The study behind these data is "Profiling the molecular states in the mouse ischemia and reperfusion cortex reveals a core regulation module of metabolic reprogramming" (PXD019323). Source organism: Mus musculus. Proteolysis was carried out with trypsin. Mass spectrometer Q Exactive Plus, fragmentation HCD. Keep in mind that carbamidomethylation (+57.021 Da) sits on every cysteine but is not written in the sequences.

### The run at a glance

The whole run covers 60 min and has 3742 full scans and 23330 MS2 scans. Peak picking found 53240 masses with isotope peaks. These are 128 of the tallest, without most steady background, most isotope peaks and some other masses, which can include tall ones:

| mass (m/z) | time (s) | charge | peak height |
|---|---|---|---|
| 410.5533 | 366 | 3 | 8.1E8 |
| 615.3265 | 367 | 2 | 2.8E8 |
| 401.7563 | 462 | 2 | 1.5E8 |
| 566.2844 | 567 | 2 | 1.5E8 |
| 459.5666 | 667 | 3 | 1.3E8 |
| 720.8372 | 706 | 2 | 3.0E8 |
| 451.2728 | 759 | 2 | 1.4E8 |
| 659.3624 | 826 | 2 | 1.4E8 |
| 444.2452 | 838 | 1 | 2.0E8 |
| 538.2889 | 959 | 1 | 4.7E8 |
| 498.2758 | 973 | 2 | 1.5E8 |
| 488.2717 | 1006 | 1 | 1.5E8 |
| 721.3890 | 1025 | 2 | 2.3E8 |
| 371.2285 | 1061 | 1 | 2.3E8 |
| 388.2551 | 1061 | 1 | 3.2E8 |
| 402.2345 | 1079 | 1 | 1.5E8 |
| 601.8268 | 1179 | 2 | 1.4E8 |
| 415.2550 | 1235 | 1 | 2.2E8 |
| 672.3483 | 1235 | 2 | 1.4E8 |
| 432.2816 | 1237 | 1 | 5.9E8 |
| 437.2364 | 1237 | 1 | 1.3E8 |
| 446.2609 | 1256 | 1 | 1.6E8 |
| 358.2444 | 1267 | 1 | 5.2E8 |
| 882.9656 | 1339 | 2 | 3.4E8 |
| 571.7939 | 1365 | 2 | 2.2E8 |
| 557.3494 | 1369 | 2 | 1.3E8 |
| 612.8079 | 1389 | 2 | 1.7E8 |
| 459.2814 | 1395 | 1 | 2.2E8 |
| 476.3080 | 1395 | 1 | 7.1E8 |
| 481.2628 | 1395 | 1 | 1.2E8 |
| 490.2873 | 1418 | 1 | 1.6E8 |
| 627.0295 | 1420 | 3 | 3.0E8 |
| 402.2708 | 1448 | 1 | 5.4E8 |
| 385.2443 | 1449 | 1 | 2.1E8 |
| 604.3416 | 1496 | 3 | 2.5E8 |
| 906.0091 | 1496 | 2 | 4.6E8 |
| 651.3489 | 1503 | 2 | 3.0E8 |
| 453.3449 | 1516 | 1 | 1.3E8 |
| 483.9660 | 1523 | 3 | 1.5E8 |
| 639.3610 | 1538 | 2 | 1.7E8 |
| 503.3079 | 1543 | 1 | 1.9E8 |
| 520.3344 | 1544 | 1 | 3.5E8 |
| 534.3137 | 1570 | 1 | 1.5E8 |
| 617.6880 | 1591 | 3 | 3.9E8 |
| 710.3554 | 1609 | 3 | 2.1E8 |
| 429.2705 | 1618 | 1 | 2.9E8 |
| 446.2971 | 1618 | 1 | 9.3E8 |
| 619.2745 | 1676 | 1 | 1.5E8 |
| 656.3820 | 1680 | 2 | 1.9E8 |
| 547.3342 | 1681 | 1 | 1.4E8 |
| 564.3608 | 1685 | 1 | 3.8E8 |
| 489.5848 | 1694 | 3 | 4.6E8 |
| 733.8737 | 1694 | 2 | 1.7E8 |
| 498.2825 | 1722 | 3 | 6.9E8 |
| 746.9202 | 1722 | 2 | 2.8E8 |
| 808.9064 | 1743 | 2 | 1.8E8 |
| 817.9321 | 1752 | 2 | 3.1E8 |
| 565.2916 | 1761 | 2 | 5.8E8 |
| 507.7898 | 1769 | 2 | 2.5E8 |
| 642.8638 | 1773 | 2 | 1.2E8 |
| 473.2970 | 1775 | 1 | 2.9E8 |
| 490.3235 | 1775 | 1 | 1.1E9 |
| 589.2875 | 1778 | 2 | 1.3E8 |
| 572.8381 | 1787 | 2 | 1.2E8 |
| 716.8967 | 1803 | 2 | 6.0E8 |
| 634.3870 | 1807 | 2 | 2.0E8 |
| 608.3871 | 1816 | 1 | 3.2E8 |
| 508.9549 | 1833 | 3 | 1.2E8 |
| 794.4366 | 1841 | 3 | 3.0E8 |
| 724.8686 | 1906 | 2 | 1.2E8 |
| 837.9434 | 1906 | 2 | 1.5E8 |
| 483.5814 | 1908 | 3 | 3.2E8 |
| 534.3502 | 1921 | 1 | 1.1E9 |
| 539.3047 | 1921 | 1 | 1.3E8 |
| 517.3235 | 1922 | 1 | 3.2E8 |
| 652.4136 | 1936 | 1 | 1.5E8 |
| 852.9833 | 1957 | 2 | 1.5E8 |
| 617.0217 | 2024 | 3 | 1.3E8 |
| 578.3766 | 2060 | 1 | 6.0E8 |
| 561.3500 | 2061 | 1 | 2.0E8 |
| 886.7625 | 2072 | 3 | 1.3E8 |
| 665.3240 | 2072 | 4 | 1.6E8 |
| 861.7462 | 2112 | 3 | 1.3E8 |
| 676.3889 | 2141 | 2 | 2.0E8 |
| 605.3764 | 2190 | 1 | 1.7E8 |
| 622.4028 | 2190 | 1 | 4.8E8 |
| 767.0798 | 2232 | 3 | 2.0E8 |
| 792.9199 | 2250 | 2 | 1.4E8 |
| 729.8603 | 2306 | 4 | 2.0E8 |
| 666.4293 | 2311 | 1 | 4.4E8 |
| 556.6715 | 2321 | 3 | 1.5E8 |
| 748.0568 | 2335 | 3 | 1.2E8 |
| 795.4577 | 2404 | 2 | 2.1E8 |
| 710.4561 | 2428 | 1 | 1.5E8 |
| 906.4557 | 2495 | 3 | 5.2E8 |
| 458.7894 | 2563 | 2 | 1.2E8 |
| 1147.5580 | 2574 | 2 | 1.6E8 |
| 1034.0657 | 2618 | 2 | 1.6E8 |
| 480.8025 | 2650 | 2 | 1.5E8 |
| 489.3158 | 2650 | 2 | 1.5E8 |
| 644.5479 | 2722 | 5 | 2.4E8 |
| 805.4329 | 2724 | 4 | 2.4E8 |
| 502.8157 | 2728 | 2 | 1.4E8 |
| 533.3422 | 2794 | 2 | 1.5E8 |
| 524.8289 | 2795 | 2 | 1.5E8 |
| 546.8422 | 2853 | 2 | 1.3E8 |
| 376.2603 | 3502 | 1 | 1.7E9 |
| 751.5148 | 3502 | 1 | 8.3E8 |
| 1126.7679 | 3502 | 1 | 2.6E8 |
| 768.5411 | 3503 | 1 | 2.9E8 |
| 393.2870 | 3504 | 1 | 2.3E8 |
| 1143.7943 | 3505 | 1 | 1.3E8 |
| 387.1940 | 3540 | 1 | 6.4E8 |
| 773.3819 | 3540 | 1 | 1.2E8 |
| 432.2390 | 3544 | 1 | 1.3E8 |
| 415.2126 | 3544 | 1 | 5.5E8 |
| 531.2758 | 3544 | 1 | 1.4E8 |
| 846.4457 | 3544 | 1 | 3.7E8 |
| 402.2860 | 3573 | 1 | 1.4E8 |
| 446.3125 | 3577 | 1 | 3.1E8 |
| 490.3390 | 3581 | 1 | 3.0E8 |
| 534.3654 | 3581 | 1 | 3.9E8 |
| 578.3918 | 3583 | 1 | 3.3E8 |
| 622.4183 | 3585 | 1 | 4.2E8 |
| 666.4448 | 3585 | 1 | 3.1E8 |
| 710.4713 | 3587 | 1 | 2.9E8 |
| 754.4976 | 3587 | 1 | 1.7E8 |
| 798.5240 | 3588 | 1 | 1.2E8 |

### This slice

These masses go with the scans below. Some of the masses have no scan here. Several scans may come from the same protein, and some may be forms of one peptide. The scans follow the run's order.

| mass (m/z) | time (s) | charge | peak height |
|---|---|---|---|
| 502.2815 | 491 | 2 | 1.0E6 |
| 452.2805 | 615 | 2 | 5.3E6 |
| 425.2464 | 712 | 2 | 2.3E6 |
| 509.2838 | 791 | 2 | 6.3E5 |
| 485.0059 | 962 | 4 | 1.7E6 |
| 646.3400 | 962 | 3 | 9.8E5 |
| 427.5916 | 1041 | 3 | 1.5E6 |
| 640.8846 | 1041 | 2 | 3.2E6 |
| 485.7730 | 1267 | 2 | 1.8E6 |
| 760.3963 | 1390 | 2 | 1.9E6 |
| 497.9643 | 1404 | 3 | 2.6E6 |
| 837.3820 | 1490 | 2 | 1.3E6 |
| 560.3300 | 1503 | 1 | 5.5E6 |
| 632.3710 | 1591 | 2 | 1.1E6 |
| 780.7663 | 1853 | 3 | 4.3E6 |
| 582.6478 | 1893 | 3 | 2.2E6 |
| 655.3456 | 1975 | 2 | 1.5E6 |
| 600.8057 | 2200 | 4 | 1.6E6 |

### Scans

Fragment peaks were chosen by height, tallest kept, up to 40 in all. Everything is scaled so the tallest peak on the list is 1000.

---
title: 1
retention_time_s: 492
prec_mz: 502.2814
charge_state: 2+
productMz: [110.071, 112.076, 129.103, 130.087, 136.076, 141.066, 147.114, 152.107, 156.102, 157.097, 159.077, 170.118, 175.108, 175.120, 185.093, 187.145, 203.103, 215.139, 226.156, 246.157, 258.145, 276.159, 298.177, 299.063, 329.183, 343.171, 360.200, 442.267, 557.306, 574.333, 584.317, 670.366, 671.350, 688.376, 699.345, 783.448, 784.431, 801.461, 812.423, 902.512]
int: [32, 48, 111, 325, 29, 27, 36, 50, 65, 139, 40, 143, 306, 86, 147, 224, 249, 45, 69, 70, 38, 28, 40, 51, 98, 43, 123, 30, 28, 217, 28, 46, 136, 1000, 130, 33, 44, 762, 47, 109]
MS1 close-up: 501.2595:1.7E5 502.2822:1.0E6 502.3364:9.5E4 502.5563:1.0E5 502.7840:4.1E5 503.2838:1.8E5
Fragment assignments: 175.12 (y1+ +R) | 246.16 (y2+ +A) | 360.20 (y3+ +N) | 574.33 (y4+ +K[+86.0368]) | 688.38 (y5+ +N) | 801.46 (y6+ +I) | 902.51 (y7+ +T) | 203.10 (b2+ +TT) | 343.17 (y3-NH3+) | 557.31 (y4-NH3+) | 671.35 (y5-NH3+) | 784.43 (y6-NH3+) | 185.09 (b2-H2O+) | 298.18 (b3-H2O+) | 812.42 (b7-NH3+) | 175.11 (a2+) | 187.15 (int(TI-CO)) | 215.14 (int(TI)) | 329.18 (int(NK[+86.0368])) | 442.27 (int(INK[+86.0368]))
Top hit: TTINK[+86.0368]NAR [fairly high]

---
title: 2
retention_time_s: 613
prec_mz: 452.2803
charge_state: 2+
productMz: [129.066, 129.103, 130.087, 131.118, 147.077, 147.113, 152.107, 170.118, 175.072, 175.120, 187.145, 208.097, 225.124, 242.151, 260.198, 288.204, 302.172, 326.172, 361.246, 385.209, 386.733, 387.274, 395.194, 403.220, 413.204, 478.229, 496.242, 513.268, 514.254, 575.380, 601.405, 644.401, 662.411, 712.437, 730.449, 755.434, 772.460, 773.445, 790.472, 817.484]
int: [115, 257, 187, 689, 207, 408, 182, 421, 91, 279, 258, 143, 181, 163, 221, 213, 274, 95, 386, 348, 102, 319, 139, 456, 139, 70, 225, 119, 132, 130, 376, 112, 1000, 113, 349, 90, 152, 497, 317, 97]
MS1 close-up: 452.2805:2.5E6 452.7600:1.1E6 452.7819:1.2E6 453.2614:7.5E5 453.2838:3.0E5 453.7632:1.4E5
Fragment assignments: 147.11 (y1+ +K) | 260.20 (y2+ +I) | 361.25 (y3+ +T) | 575.38 (y4+ +K[+86.0368]) | 662.41 (y5+ +S) | 790.47 (y6+ +Q) | 242.15 (b2+ +LQ) | 129.10 (y1-H2O+) | 130.09 (y1-NH3+) | 644.40 (y5-H2O+) | 772.46 (y6-H2O+) | 773.45 (y6-NH3+) | 386.73 (y6-H2O++) | 225.12 (b2-NH3+) | 385.21 (int(SK[+86.0368]T-H2O)) | 403.22 (int(SK[+86.0368]T))
Top hit: LQSK[+86.0368]TIK [fairly high]

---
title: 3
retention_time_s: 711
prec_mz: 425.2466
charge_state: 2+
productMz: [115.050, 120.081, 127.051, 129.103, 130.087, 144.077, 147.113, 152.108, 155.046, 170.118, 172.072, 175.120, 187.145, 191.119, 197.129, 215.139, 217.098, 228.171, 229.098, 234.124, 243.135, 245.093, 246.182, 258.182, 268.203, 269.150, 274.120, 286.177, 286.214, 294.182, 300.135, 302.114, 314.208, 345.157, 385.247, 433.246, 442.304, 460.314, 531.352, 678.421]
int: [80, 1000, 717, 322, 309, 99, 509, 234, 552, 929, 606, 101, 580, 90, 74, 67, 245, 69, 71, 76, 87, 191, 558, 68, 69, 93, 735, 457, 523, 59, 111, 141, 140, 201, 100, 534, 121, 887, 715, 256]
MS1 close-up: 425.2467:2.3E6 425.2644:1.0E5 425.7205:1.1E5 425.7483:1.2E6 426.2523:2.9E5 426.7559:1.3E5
Fragment assignments: 147.11 (y1+ +K) | 246.18 (y2+ +V) | 460.31 (y3+ +K[+86.0368]) | 531.35 (y4+ +A) | 678.42 (y5+ +F) | 172.07 (b2+ +GN) | 129.10 (y1-H2O+) | 130.09 (y1-NH3+) | 228.17 (y2-H2O+) | 442.30 (y3-H2O+) | 155.05 (b2-NH3+) | 302.11 (b3-NH3+) | 144.08 (a2+) | 258.18 (int(AK[+86.0368]-CO)) | 286.18 (int(AK[+86.0368])) | 286.21 (int(K[+86.0368]V-CO)) | 314.21 (int(K[+86.0368]V)) | 385.25 (int(AK[+86.0368]V)) | 433.25 (int(FAK[+86.0368])) | 120.08 (imm(F))
Top hit: GNFAK[+86.0368]VK [fairly high]

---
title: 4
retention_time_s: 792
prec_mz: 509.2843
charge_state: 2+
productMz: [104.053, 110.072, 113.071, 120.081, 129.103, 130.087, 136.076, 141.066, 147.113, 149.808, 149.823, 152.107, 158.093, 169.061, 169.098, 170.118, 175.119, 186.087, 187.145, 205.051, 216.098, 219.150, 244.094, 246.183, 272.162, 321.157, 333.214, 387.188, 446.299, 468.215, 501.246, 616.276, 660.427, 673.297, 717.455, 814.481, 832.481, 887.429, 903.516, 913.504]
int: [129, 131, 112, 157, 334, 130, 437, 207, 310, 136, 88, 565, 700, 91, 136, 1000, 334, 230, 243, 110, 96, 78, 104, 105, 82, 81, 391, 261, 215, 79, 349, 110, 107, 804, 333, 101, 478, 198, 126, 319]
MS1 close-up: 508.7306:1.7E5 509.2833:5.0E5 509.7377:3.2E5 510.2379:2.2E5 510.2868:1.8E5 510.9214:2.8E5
Fragment assignments: 147.11 (y1+ +K) | 246.18 (y2+ +V) | 333.21 (y3+ +S) | 446.30 (y4+ +L) | 660.43 (y5+ +K[+86.0368]) | 717.46 (y6+ +G) | 832.48 (y7+ +D) | 903.52 (y8+ +A) | 186.09 (b2+ +NA) | 129.10 (y1-H2O+) | 130.09 (y1-NH3+) | 169.06 (b2-NH3+) | 158.09 (a2+) | 244.09 (int(ADG)) | 387.19 (int(DGK[+86.0368]))
Top hit: NADGK[+86.0368]LSVK [fairly high]

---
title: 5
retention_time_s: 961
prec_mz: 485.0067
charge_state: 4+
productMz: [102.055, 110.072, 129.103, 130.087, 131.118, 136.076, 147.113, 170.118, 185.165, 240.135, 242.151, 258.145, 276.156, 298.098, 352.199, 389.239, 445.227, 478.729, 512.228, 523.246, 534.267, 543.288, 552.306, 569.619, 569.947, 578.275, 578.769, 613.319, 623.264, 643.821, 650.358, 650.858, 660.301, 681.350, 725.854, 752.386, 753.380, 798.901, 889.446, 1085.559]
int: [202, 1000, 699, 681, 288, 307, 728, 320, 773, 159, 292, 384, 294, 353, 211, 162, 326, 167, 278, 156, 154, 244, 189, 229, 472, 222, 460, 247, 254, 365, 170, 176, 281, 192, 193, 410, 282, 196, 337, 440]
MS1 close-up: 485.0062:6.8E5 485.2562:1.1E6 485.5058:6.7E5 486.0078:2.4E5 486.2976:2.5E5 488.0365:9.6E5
Fragment assignments: 147.11 (y1+ +K) | 276.16 (y2+ +E) | 389.24 (y3+ +L) | 552.31 (y4+ +Y) | 681.35 (y5+ +E) | 752.39 (y6+ +A) | 889.45 (y7+ +H) | 445.23 (y7++) | 1085.56 (y9+ +PV) | 543.29 (y9++) | 650.36 (y10++ +K[+86.0368]) | 798.90 (y12++ +CH) | 613.32 (y14+++ +LQ) | 129.10 (y1-H2O+) | 130.09 (y1-NH3+) | 258.15 (y2-H2O+) | 185.17 (a2+) | 242.15 (int(LQ)) | 298.10 (int(CH)) | 352.20 (int(HK[+86.0368])) | 512.23 (int(CHK[+86.0368])) | 534.27 (int(PVHAE)) | 102.06 (imm(E)) | 110.07 (imm(H)) | 136.08 (imm(Y)) | 650.86 (y10++ 13C)
Top hit: VLQCHK[+86.0368]PVHAEYLEK [fairly high]

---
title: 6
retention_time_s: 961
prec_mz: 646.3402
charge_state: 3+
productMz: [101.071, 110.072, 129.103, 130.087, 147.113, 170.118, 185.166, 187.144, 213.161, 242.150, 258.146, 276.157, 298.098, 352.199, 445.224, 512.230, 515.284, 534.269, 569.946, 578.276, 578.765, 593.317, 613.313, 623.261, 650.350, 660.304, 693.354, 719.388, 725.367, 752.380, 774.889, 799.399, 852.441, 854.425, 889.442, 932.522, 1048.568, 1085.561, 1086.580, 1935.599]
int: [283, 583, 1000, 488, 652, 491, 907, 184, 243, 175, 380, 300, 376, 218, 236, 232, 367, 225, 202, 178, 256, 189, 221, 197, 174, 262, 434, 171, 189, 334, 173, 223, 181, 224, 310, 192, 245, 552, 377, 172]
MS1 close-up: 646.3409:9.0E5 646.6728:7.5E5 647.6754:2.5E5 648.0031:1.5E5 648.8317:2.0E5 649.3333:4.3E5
The same neutral mass as scan 5, at another charge and at about the same time. Recurring here: scan 5's y1+, y2+, y6+, y7+, y7++, y9+, y10++ and y14+++.
Fragment assignments: 147.11 (y1+ +K) | 276.16 (y2+ +E) | 752.38 (y6+) | 889.44 (y7+ +H) | 445.22 (y7++) | 1085.56 (y9+ +PV) | 650.35 (y10++ +K[+86.0368]) | 613.31 (y14+++) | 213.16 (b2+ +VL) | 852.44 (b6+) | 1048.57 (b8+ +PV) | 593.32 (b9++ +H) | 693.35 (b11++ +AE) | 774.89 (b12++ +Y) | 129.10 (y1-H2O+) | 130.09 (y1-NH3+) | 258.15 (y2-H2O+) | 854.43 (y13-NH3++) | 185.17 (a2+) | 242.15 (int(LQ)) | 298.10 (int(CH)) | 352.20 (int(HK[+86.0368])) | 512.23 (int(CHK[+86.0368])) | 534.27 (int(PVHAE)) | 101.07 (imm(Q)) | 110.07 (imm(H))
Top hit: VLQCHK[+86.0368]PVHAEYLEK [fairly high]

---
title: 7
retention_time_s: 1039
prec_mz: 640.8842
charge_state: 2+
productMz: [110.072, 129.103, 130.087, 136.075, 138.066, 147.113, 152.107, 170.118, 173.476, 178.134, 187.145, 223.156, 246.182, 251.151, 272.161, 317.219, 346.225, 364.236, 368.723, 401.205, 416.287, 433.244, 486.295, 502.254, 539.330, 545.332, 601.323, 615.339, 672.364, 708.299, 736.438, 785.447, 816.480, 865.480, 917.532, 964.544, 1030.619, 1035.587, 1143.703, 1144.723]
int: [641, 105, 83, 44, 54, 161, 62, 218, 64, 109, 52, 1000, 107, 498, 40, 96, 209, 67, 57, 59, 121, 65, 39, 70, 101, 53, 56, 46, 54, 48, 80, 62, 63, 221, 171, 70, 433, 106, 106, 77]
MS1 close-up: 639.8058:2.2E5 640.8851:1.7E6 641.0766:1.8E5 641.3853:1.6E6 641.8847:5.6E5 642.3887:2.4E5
Fragment assignments: 147.11 (y1+ +K) | 246.18 (y2+ +V) | 317.22 (y3+ +A) | 416.29 (y4+ +V) | 545.33 (y5+ +E) | 816.48 (y7+ +GK[+86.0368]) | 917.53 (y8+ +T) | 1030.62 (y9+ +L) | 1143.70 (y10+ +I) | 251.15 (b2+ +HI) | 364.24 (b3+ +L) | 736.44 (b6+ +TGK[+86.0368]) | 368.72 (b6++) | 865.48 (b7+ +E) | 433.24 (b7++) | 964.54 (b8+ +V) | 1035.59 (b9+ +A) | 129.10 (y1-H2O+) | 130.09 (y1-NH3+) | 346.23 (b3-H2O+) | 223.16 (a2+) | 272.16 (int(GK[+86.0368])) | 401.21 (int(GK[+86.0368]E)) | 486.30 (int(LTGK[+86.0368])) | 502.25 (int(TGK[+86.0368]E)) | 110.07 (imm(H))
Top hit: HILTGK[+86.0368]EVAVK [fairly high]

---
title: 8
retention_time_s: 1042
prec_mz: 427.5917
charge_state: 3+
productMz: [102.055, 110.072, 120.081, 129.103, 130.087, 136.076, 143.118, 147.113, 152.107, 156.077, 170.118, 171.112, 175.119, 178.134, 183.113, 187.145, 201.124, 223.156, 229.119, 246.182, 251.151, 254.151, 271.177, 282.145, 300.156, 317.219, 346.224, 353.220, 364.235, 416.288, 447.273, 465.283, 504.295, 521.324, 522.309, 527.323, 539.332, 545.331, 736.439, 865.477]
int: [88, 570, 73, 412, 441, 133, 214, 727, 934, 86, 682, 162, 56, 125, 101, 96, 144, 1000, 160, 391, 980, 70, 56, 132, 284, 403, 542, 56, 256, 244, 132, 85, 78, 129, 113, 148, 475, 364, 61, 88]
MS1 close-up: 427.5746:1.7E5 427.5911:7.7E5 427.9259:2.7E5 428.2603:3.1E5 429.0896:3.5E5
The same neutral mass as scan 7, at another charge and at about the same time. The peaks in common include that scan's b3+, b6+, b7+, y1+, y2+, y3+, y4+ and y5+.
Fragment assignments: 147.11 (y1+ +K) | 246.18 (y2+ +V) | 317.22 (y3+ +A) | 416.29 (y4+ +V) | 545.33 (y5+ +E) | 251.15 (b2+ +HI) | 364.24 (b3+ +L) | 465.28 (b4+ +T) | 522.31 (b5+ +G) | 736.44 (b6+ +K[+86.0368]) | 865.48 (b7+ +E) | 129.10 (y1-H2O+) | 130.09 (y1-NH3+) | 527.32 (y5-H2O+) | 346.22 (b3-H2O+) | 447.27 (b4-H2O+) | 504.30 (b5-H2O+) | 223.16 (a2+) | 143.12 (int(VA-CO)) | 171.11 (int(VA)) | 201.12 (int(EV-CO)) | 229.12 (int(EV)) | 282.15 (int(EVA-H2O)) | 300.16 (int(EVA)) | 102.06 (imm(E)) | 110.07 (imm(H))
Top hit: HILTGK[+86.0368]EVAVK [fairly high]

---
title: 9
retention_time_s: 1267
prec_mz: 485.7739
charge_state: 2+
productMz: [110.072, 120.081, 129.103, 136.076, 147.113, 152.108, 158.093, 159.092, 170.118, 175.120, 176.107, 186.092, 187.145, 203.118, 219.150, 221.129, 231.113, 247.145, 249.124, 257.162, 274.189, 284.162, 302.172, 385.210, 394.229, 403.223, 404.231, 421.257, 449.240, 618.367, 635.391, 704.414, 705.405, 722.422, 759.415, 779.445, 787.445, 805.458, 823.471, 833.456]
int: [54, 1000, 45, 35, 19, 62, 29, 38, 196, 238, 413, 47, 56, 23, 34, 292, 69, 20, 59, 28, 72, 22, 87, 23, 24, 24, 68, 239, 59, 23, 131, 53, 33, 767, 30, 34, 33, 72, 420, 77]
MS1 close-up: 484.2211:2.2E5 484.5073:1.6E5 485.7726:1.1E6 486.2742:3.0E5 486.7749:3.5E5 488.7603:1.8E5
Fragment assignments: 175.12 (y1+ +R) | 274.19 (y2+ +V) | 421.26 (y3+ +F) | 635.39 (y4+ +K[+86.0368]) | 722.42 (y5+ +S) | 823.47 (y6+ +T) | 249.12 (b2+ +FT) | 158.09 (y1-NH3+) | 257.16 (y2-NH3+) | 404.23 (y3-NH3+) | 618.37 (y4-NH3+) | 704.41 (y5-H2O+) | 805.46 (y6-H2O+) | 231.11 (b2-H2O+) | 221.13 (a2+) | 219.15 (int(FV-CO)) | 247.15 (int(FV)) | 284.16 (int(SK[+86.0368]-H2O)) | 302.17 (int(SK[+86.0368])) | 385.21 (int(TSK[+86.0368]-H2O)) | 403.22 (int(TSK[+86.0368])) | 449.24 (int(SK[+86.0368]F)) | 120.08 (imm(F))
Top hit: FTSK[+86.0368]FVR [fairly high]

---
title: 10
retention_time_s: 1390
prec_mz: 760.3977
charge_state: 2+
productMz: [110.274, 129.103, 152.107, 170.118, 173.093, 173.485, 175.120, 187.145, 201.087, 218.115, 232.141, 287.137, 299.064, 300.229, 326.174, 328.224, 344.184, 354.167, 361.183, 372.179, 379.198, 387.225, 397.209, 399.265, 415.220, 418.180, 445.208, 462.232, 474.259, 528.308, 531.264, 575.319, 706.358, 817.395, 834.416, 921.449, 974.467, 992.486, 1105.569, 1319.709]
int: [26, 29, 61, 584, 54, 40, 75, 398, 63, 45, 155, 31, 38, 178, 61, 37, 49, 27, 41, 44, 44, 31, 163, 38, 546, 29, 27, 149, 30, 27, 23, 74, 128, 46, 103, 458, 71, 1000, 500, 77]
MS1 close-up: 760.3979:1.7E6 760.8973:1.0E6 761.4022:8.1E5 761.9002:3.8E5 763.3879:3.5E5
Fragment assignments: 175.12 (y1+ +R) | 232.14 (y2+ +G) | 361.18 (y3+ +E) | 462.23 (y4+ +T) | 575.32 (y5+ +I) | 706.36 (y6+ +M) | 834.42 (y7+ +Q) | 921.45 (y8+ +S) | 992.49 (y9+ +A) | 1105.57 (y10+ +I) | 1319.71 (y11+ +K[+86.0368]) | 201.09 (b2+ +AE) | 415.22 (b3+ +K[+86.0368]) | 528.31 (b4+ +I) | 445.21 (y4-NH3+) | 817.40 (y7-NH3+) | 974.47 (y9-H2O+) | 397.21 (b3-H2O+) | 173.09 (a2+) | 387.23 (a3+) | 287.14 (int(ASQ)) | 300.23 (int(K[+86.0368]I-CO)) | 326.17 (int(EK[+86.0368]-H2O)) | 328.22 (int(K[+86.0368]I)) | 344.18 (int(EK[+86.0368]))
Top hit: AEK[+86.0368]IASQMITEGR [fairly high]

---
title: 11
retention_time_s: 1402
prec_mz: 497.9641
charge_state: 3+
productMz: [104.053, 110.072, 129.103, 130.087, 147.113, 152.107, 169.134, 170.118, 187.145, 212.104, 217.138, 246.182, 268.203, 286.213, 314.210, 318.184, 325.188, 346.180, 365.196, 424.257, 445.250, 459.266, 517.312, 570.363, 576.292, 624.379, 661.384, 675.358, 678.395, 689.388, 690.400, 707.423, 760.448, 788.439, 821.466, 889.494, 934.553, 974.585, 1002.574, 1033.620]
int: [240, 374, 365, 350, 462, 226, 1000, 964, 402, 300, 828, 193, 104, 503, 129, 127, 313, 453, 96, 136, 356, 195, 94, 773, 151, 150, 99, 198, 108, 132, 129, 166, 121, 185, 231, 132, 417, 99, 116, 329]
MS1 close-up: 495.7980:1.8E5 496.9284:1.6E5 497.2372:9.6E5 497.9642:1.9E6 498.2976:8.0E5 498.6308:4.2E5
Fragment assignments: 147.11 (y1+ +K) | 246.18 (y2+ +V) | 570.36 (y5+ +PNI) | 707.42 (y6+ +H) | 821.47 (y7+ +N) | 934.55 (y8+ +L) | 1033.62 (y9+ +V) | 517.31 (y9++) | 624.38 (y10++ +K[+86.0368]) | 459.27 (b3+ +IMK[+86.0368]) | 129.10 (y1-H2O+) | 130.09 (y1-NH3+) | 690.40 (y6-NH3+) | 217.14 (a2+) | 212.10 (int(PN)) | 286.21 (int(K[+86.0368]V-CO)) | 314.21 (int(K[+86.0368]V)) | 318.18 (int(MK[+86.0368]-CO)) | 325.19 (int(PNI)) | 346.18 (int(MK[+86.0368])) | 365.20 (int(LNH)) | 424.26 (int(PNIV)) | 445.25 (int(MK[+86.0368]V)) | 104.05 (imm(M)) | 110.07 (imm(H))
Top hit: IMK[+86.0368]VLNHPNIVK [fairly high]

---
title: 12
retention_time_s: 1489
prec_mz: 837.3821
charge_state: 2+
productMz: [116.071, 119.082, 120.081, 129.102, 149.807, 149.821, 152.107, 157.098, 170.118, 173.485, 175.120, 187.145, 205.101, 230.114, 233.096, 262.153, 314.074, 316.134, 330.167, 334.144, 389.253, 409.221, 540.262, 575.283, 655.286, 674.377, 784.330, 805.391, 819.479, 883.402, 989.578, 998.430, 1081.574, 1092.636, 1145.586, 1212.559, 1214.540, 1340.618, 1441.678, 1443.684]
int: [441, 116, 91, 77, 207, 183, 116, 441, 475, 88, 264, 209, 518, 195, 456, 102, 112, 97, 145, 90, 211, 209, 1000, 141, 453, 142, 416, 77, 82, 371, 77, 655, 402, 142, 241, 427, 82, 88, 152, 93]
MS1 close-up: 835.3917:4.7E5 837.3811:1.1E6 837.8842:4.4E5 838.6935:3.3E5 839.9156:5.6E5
Fragment assignments: 175.12 (y1+ +R) | 262.15 (y2+ +S) | 409.22 (y3+ +F) | 540.26 (y4+ +M) | 655.29 (y5+ +D) | 784.33 (y6+ +E) | 883.40 (y7+ +V) | 998.43 (y8+ +D) | 1212.56 (y9+ +K[+86.0368]) | 1340.62 (y10+ +Q) | 1441.68 (y11+ +T) | 233.10 (b2+ +TM) | 334.14 (b3+ +T) | 316.13 (b3-H2O+) | 205.10 (a2+) | 230.11 (int(TQ)) | 330.17 (int(K[+86.0368]D)) | 120.08 (imm(F))
Top hit: TMTQK[+86.0368]DVEDMFSR [fairly high]

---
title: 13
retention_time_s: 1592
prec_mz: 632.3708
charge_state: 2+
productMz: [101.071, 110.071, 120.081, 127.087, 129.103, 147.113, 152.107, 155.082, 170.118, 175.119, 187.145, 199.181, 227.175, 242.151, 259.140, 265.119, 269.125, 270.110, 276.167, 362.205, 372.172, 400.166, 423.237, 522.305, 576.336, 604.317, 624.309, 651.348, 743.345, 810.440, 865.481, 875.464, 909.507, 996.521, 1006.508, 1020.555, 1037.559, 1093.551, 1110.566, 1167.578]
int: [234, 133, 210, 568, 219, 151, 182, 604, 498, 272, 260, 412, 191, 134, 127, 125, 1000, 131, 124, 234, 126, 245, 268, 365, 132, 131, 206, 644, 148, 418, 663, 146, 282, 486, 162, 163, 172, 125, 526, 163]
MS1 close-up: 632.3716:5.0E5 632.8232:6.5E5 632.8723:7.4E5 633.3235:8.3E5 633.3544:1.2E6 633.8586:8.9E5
Fragment assignments: 147.11 (y1+ +K) | 362.21 (y3+ +TN) | 576.34 (y4+ +K[+86.0368]) | 810.44 (y6+ +SF) | 909.51 (y7+ +V) | 1037.56 (y8+ +Q) | 227.18 (b2+ +IL) | 129.10 (y1-H2O+) | 1020.56 (y8-NH3+) | 199.18 (a2+) | 101.07 (imm(Q)) | 120.08 (imm(F))
Top hit: ILQVSFK[+86.0368]TNK [fairly high]

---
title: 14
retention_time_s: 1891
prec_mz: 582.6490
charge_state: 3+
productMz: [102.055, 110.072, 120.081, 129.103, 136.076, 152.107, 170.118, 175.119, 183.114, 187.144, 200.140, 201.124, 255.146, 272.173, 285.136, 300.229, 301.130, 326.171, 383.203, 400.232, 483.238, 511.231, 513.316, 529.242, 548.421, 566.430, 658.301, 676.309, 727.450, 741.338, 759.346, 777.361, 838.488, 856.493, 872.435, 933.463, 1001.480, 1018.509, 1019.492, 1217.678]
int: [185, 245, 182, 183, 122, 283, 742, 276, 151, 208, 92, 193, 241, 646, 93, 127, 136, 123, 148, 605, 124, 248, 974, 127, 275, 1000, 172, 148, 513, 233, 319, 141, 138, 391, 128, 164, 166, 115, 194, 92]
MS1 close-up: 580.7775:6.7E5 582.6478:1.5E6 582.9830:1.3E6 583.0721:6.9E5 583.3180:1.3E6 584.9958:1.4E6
Fragment assignments: 175.12 (y1+ +R) | 272.17 (y2+ +P) | 400.23 (y3+ +Q) | 513.32 (y4+ +I) | 727.45 (y5+ +K[+86.0368]) | 856.49 (y6+ +E) | 529.24 (b4+) | 676.31 (b5+ +F) | 777.36 (b6+ +T) | 1019.49 (b8+ +LE) | 255.15 (y2-NH3+) | 383.20 (y3-NH3+) | 838.49 (y6-H2O+) | 511.23 (b4-H2O+) | 658.30 (b5-H2O+) | 759.35 (b6-H2O+) | 872.44 (b7-H2O+) | 1001.48 (b8-H2O+) | 102.06 (a1+) | 201.12 (a2+) | 285.14 (int(HF)) | 301.13 (int(YH)) | 110.07 (imm(H)) | 120.08 (imm(F)) | 136.08 (imm(Y))
Top hit: EVYHFTLEK[+86.0368]IQPR [fairly high]

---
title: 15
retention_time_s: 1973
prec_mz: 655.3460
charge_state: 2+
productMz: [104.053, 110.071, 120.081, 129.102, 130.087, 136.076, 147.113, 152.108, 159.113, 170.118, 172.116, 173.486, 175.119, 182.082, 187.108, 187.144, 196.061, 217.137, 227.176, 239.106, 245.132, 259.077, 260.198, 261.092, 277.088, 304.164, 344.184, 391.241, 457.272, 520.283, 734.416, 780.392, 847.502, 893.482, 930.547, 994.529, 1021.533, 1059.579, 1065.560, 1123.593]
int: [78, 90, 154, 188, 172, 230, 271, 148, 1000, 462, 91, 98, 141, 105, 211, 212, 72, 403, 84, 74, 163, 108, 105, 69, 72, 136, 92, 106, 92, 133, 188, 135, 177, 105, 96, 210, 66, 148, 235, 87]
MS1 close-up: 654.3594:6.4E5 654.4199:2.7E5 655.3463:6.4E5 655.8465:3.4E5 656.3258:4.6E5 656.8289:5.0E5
Fragment assignments: 175.12 (y1+ +R) | 304.16 (y2+ +E) | 780.39 (y5+ +FK[+86.0368]D) | 893.48 (y6+ +L) | 994.53 (y7+ +T) | 1065.56 (y8+ +A) | 245.13 (b2+ +ML) | 217.14 (a2+) | 104.05 (imm(M)) | 120.08 (imm(F))
Top hit: MLATLFK[+86.0368]DER [fairly high]

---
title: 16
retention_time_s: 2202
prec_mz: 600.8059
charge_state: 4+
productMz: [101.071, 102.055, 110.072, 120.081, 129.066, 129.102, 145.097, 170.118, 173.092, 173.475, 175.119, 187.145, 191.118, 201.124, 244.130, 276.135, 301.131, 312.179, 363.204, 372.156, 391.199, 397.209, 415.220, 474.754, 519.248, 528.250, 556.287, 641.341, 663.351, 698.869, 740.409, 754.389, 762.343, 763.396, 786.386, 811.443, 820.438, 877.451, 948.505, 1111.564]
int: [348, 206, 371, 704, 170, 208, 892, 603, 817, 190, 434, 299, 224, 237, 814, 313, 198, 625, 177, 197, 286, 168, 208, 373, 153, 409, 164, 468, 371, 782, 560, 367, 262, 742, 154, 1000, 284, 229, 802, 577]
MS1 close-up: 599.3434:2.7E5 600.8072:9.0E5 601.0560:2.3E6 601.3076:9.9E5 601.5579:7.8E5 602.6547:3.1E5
Fragment assignments: 175.12 (y1+ +R) | 312.18 (y2+ +H) | 528.25 (y4+ +SE) | 641.34 (y5+ +I) | 740.41 (y6+ +V) | 811.44 (y7+ +A) | 948.51 (y8+ +H) | 474.75 (y8++) | 1111.56 (y9+ +Y) | 556.29 (y9++) | 663.35 (y10++ +K[+86.0368]) | 698.87 (y11++ +A) | 763.40 (y12++ +E) | 877.45 (y14++ +DL) | 173.09 (b2+ +TA) | 244.13 (b3+ +A) | 391.20 (b4+ +F) | 762.34 (b7+ +QQD) | 754.39 (y12-H2O++) | 786.39 (b13-H2O++) | 145.10 (a2+) | 363.20 (a4+) | 201.12 (int(IS)) | 276.14 (int(FQ)) | 301.13 (int(YH)) | 397.21 (int(EAK[+86.0368]-H2O)) | 415.22 (int(EAK[+86.0368])) | 101.07 (imm(Q)) | 102.06 (imm(E)) | 110.07 (imm(H)) | 120.08 (imm(F))
Top hit: TAAFQQDLEAK[+86.0368]YHAVISEHR [fairly high]

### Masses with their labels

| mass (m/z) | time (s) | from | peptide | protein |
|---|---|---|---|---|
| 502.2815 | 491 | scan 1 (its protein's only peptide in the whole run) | TTINK[+86.0368]NAR | Rpl28 (rests on one peptide) |
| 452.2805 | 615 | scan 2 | LQSK[+86.0368]TIK | Elavl1 |
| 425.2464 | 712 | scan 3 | GNFAK[+86.0368]VK | Mark2 (or a close relative) |
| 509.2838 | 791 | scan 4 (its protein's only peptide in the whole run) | NADGK[+86.0368]LSVK | Abracl (rests on one peptide) |
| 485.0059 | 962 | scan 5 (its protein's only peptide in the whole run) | VLQCHK[+86.0368]PVHAEYLEK | Nudt10 (or a close relative) (rests on one peptide) |
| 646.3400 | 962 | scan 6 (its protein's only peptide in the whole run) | VLQCHK[+86.0368]PVHAEYLEK | Nudt10 (or a close relative) (rests on one peptide) |
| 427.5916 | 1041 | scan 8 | HILTGK[+86.0368]EVAVK | Mark2 |
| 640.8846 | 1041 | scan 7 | HILTGK[+86.0368]EVAVK | Mark2 |
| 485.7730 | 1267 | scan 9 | FTSK[+86.0368]FVR | Mark2 |
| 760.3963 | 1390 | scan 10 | AEK[+86.0368]IASQMITEGR | Cops4 |
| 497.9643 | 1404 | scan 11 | IMK[+86.0368]VLNHPNIVK | Mark2 |
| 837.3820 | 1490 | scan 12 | TMTQK[+86.0368]DVEDMFSR | Elavl1 |
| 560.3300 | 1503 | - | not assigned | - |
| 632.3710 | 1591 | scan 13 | ILQVSFK[+86.0368]TNK | Elavl1 |
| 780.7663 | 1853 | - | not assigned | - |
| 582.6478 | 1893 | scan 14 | EVYHFTLEK[+86.0368]IQPR | Cops4 |
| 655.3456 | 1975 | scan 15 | MLATLFK[+86.0368]DER | Cops4 |
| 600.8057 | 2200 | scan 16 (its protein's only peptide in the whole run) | TAAFQQDLEAK[+86.0368]YHAVISEHR | Ccdc127 (rests on one peptide) |

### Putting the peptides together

- Scans 2, 12 and 13: 3 peptides of ELAV-like protein 1 (Elavl1, P70372). These scans cover residues 86-92, 116-128 and 314-323 of its 326 residues.
- Scans 3, 7, 8, 9 and 11: 4 peptides of Serine/threonine-protein kinase MARK2 (Mark2, Q05512). These scans cover residues 62-68, 72-82, 103-114 and 635-641 of its 776 residues. 1 of the peptides could also come from a close relative.
- Scans 10, 14 and 15: 3 peptides of COP9 signalosome complex subunit 4 (Cops4, O88544). These scans cover residues 83-95, 245-254 and 335-347 of its 406 residues.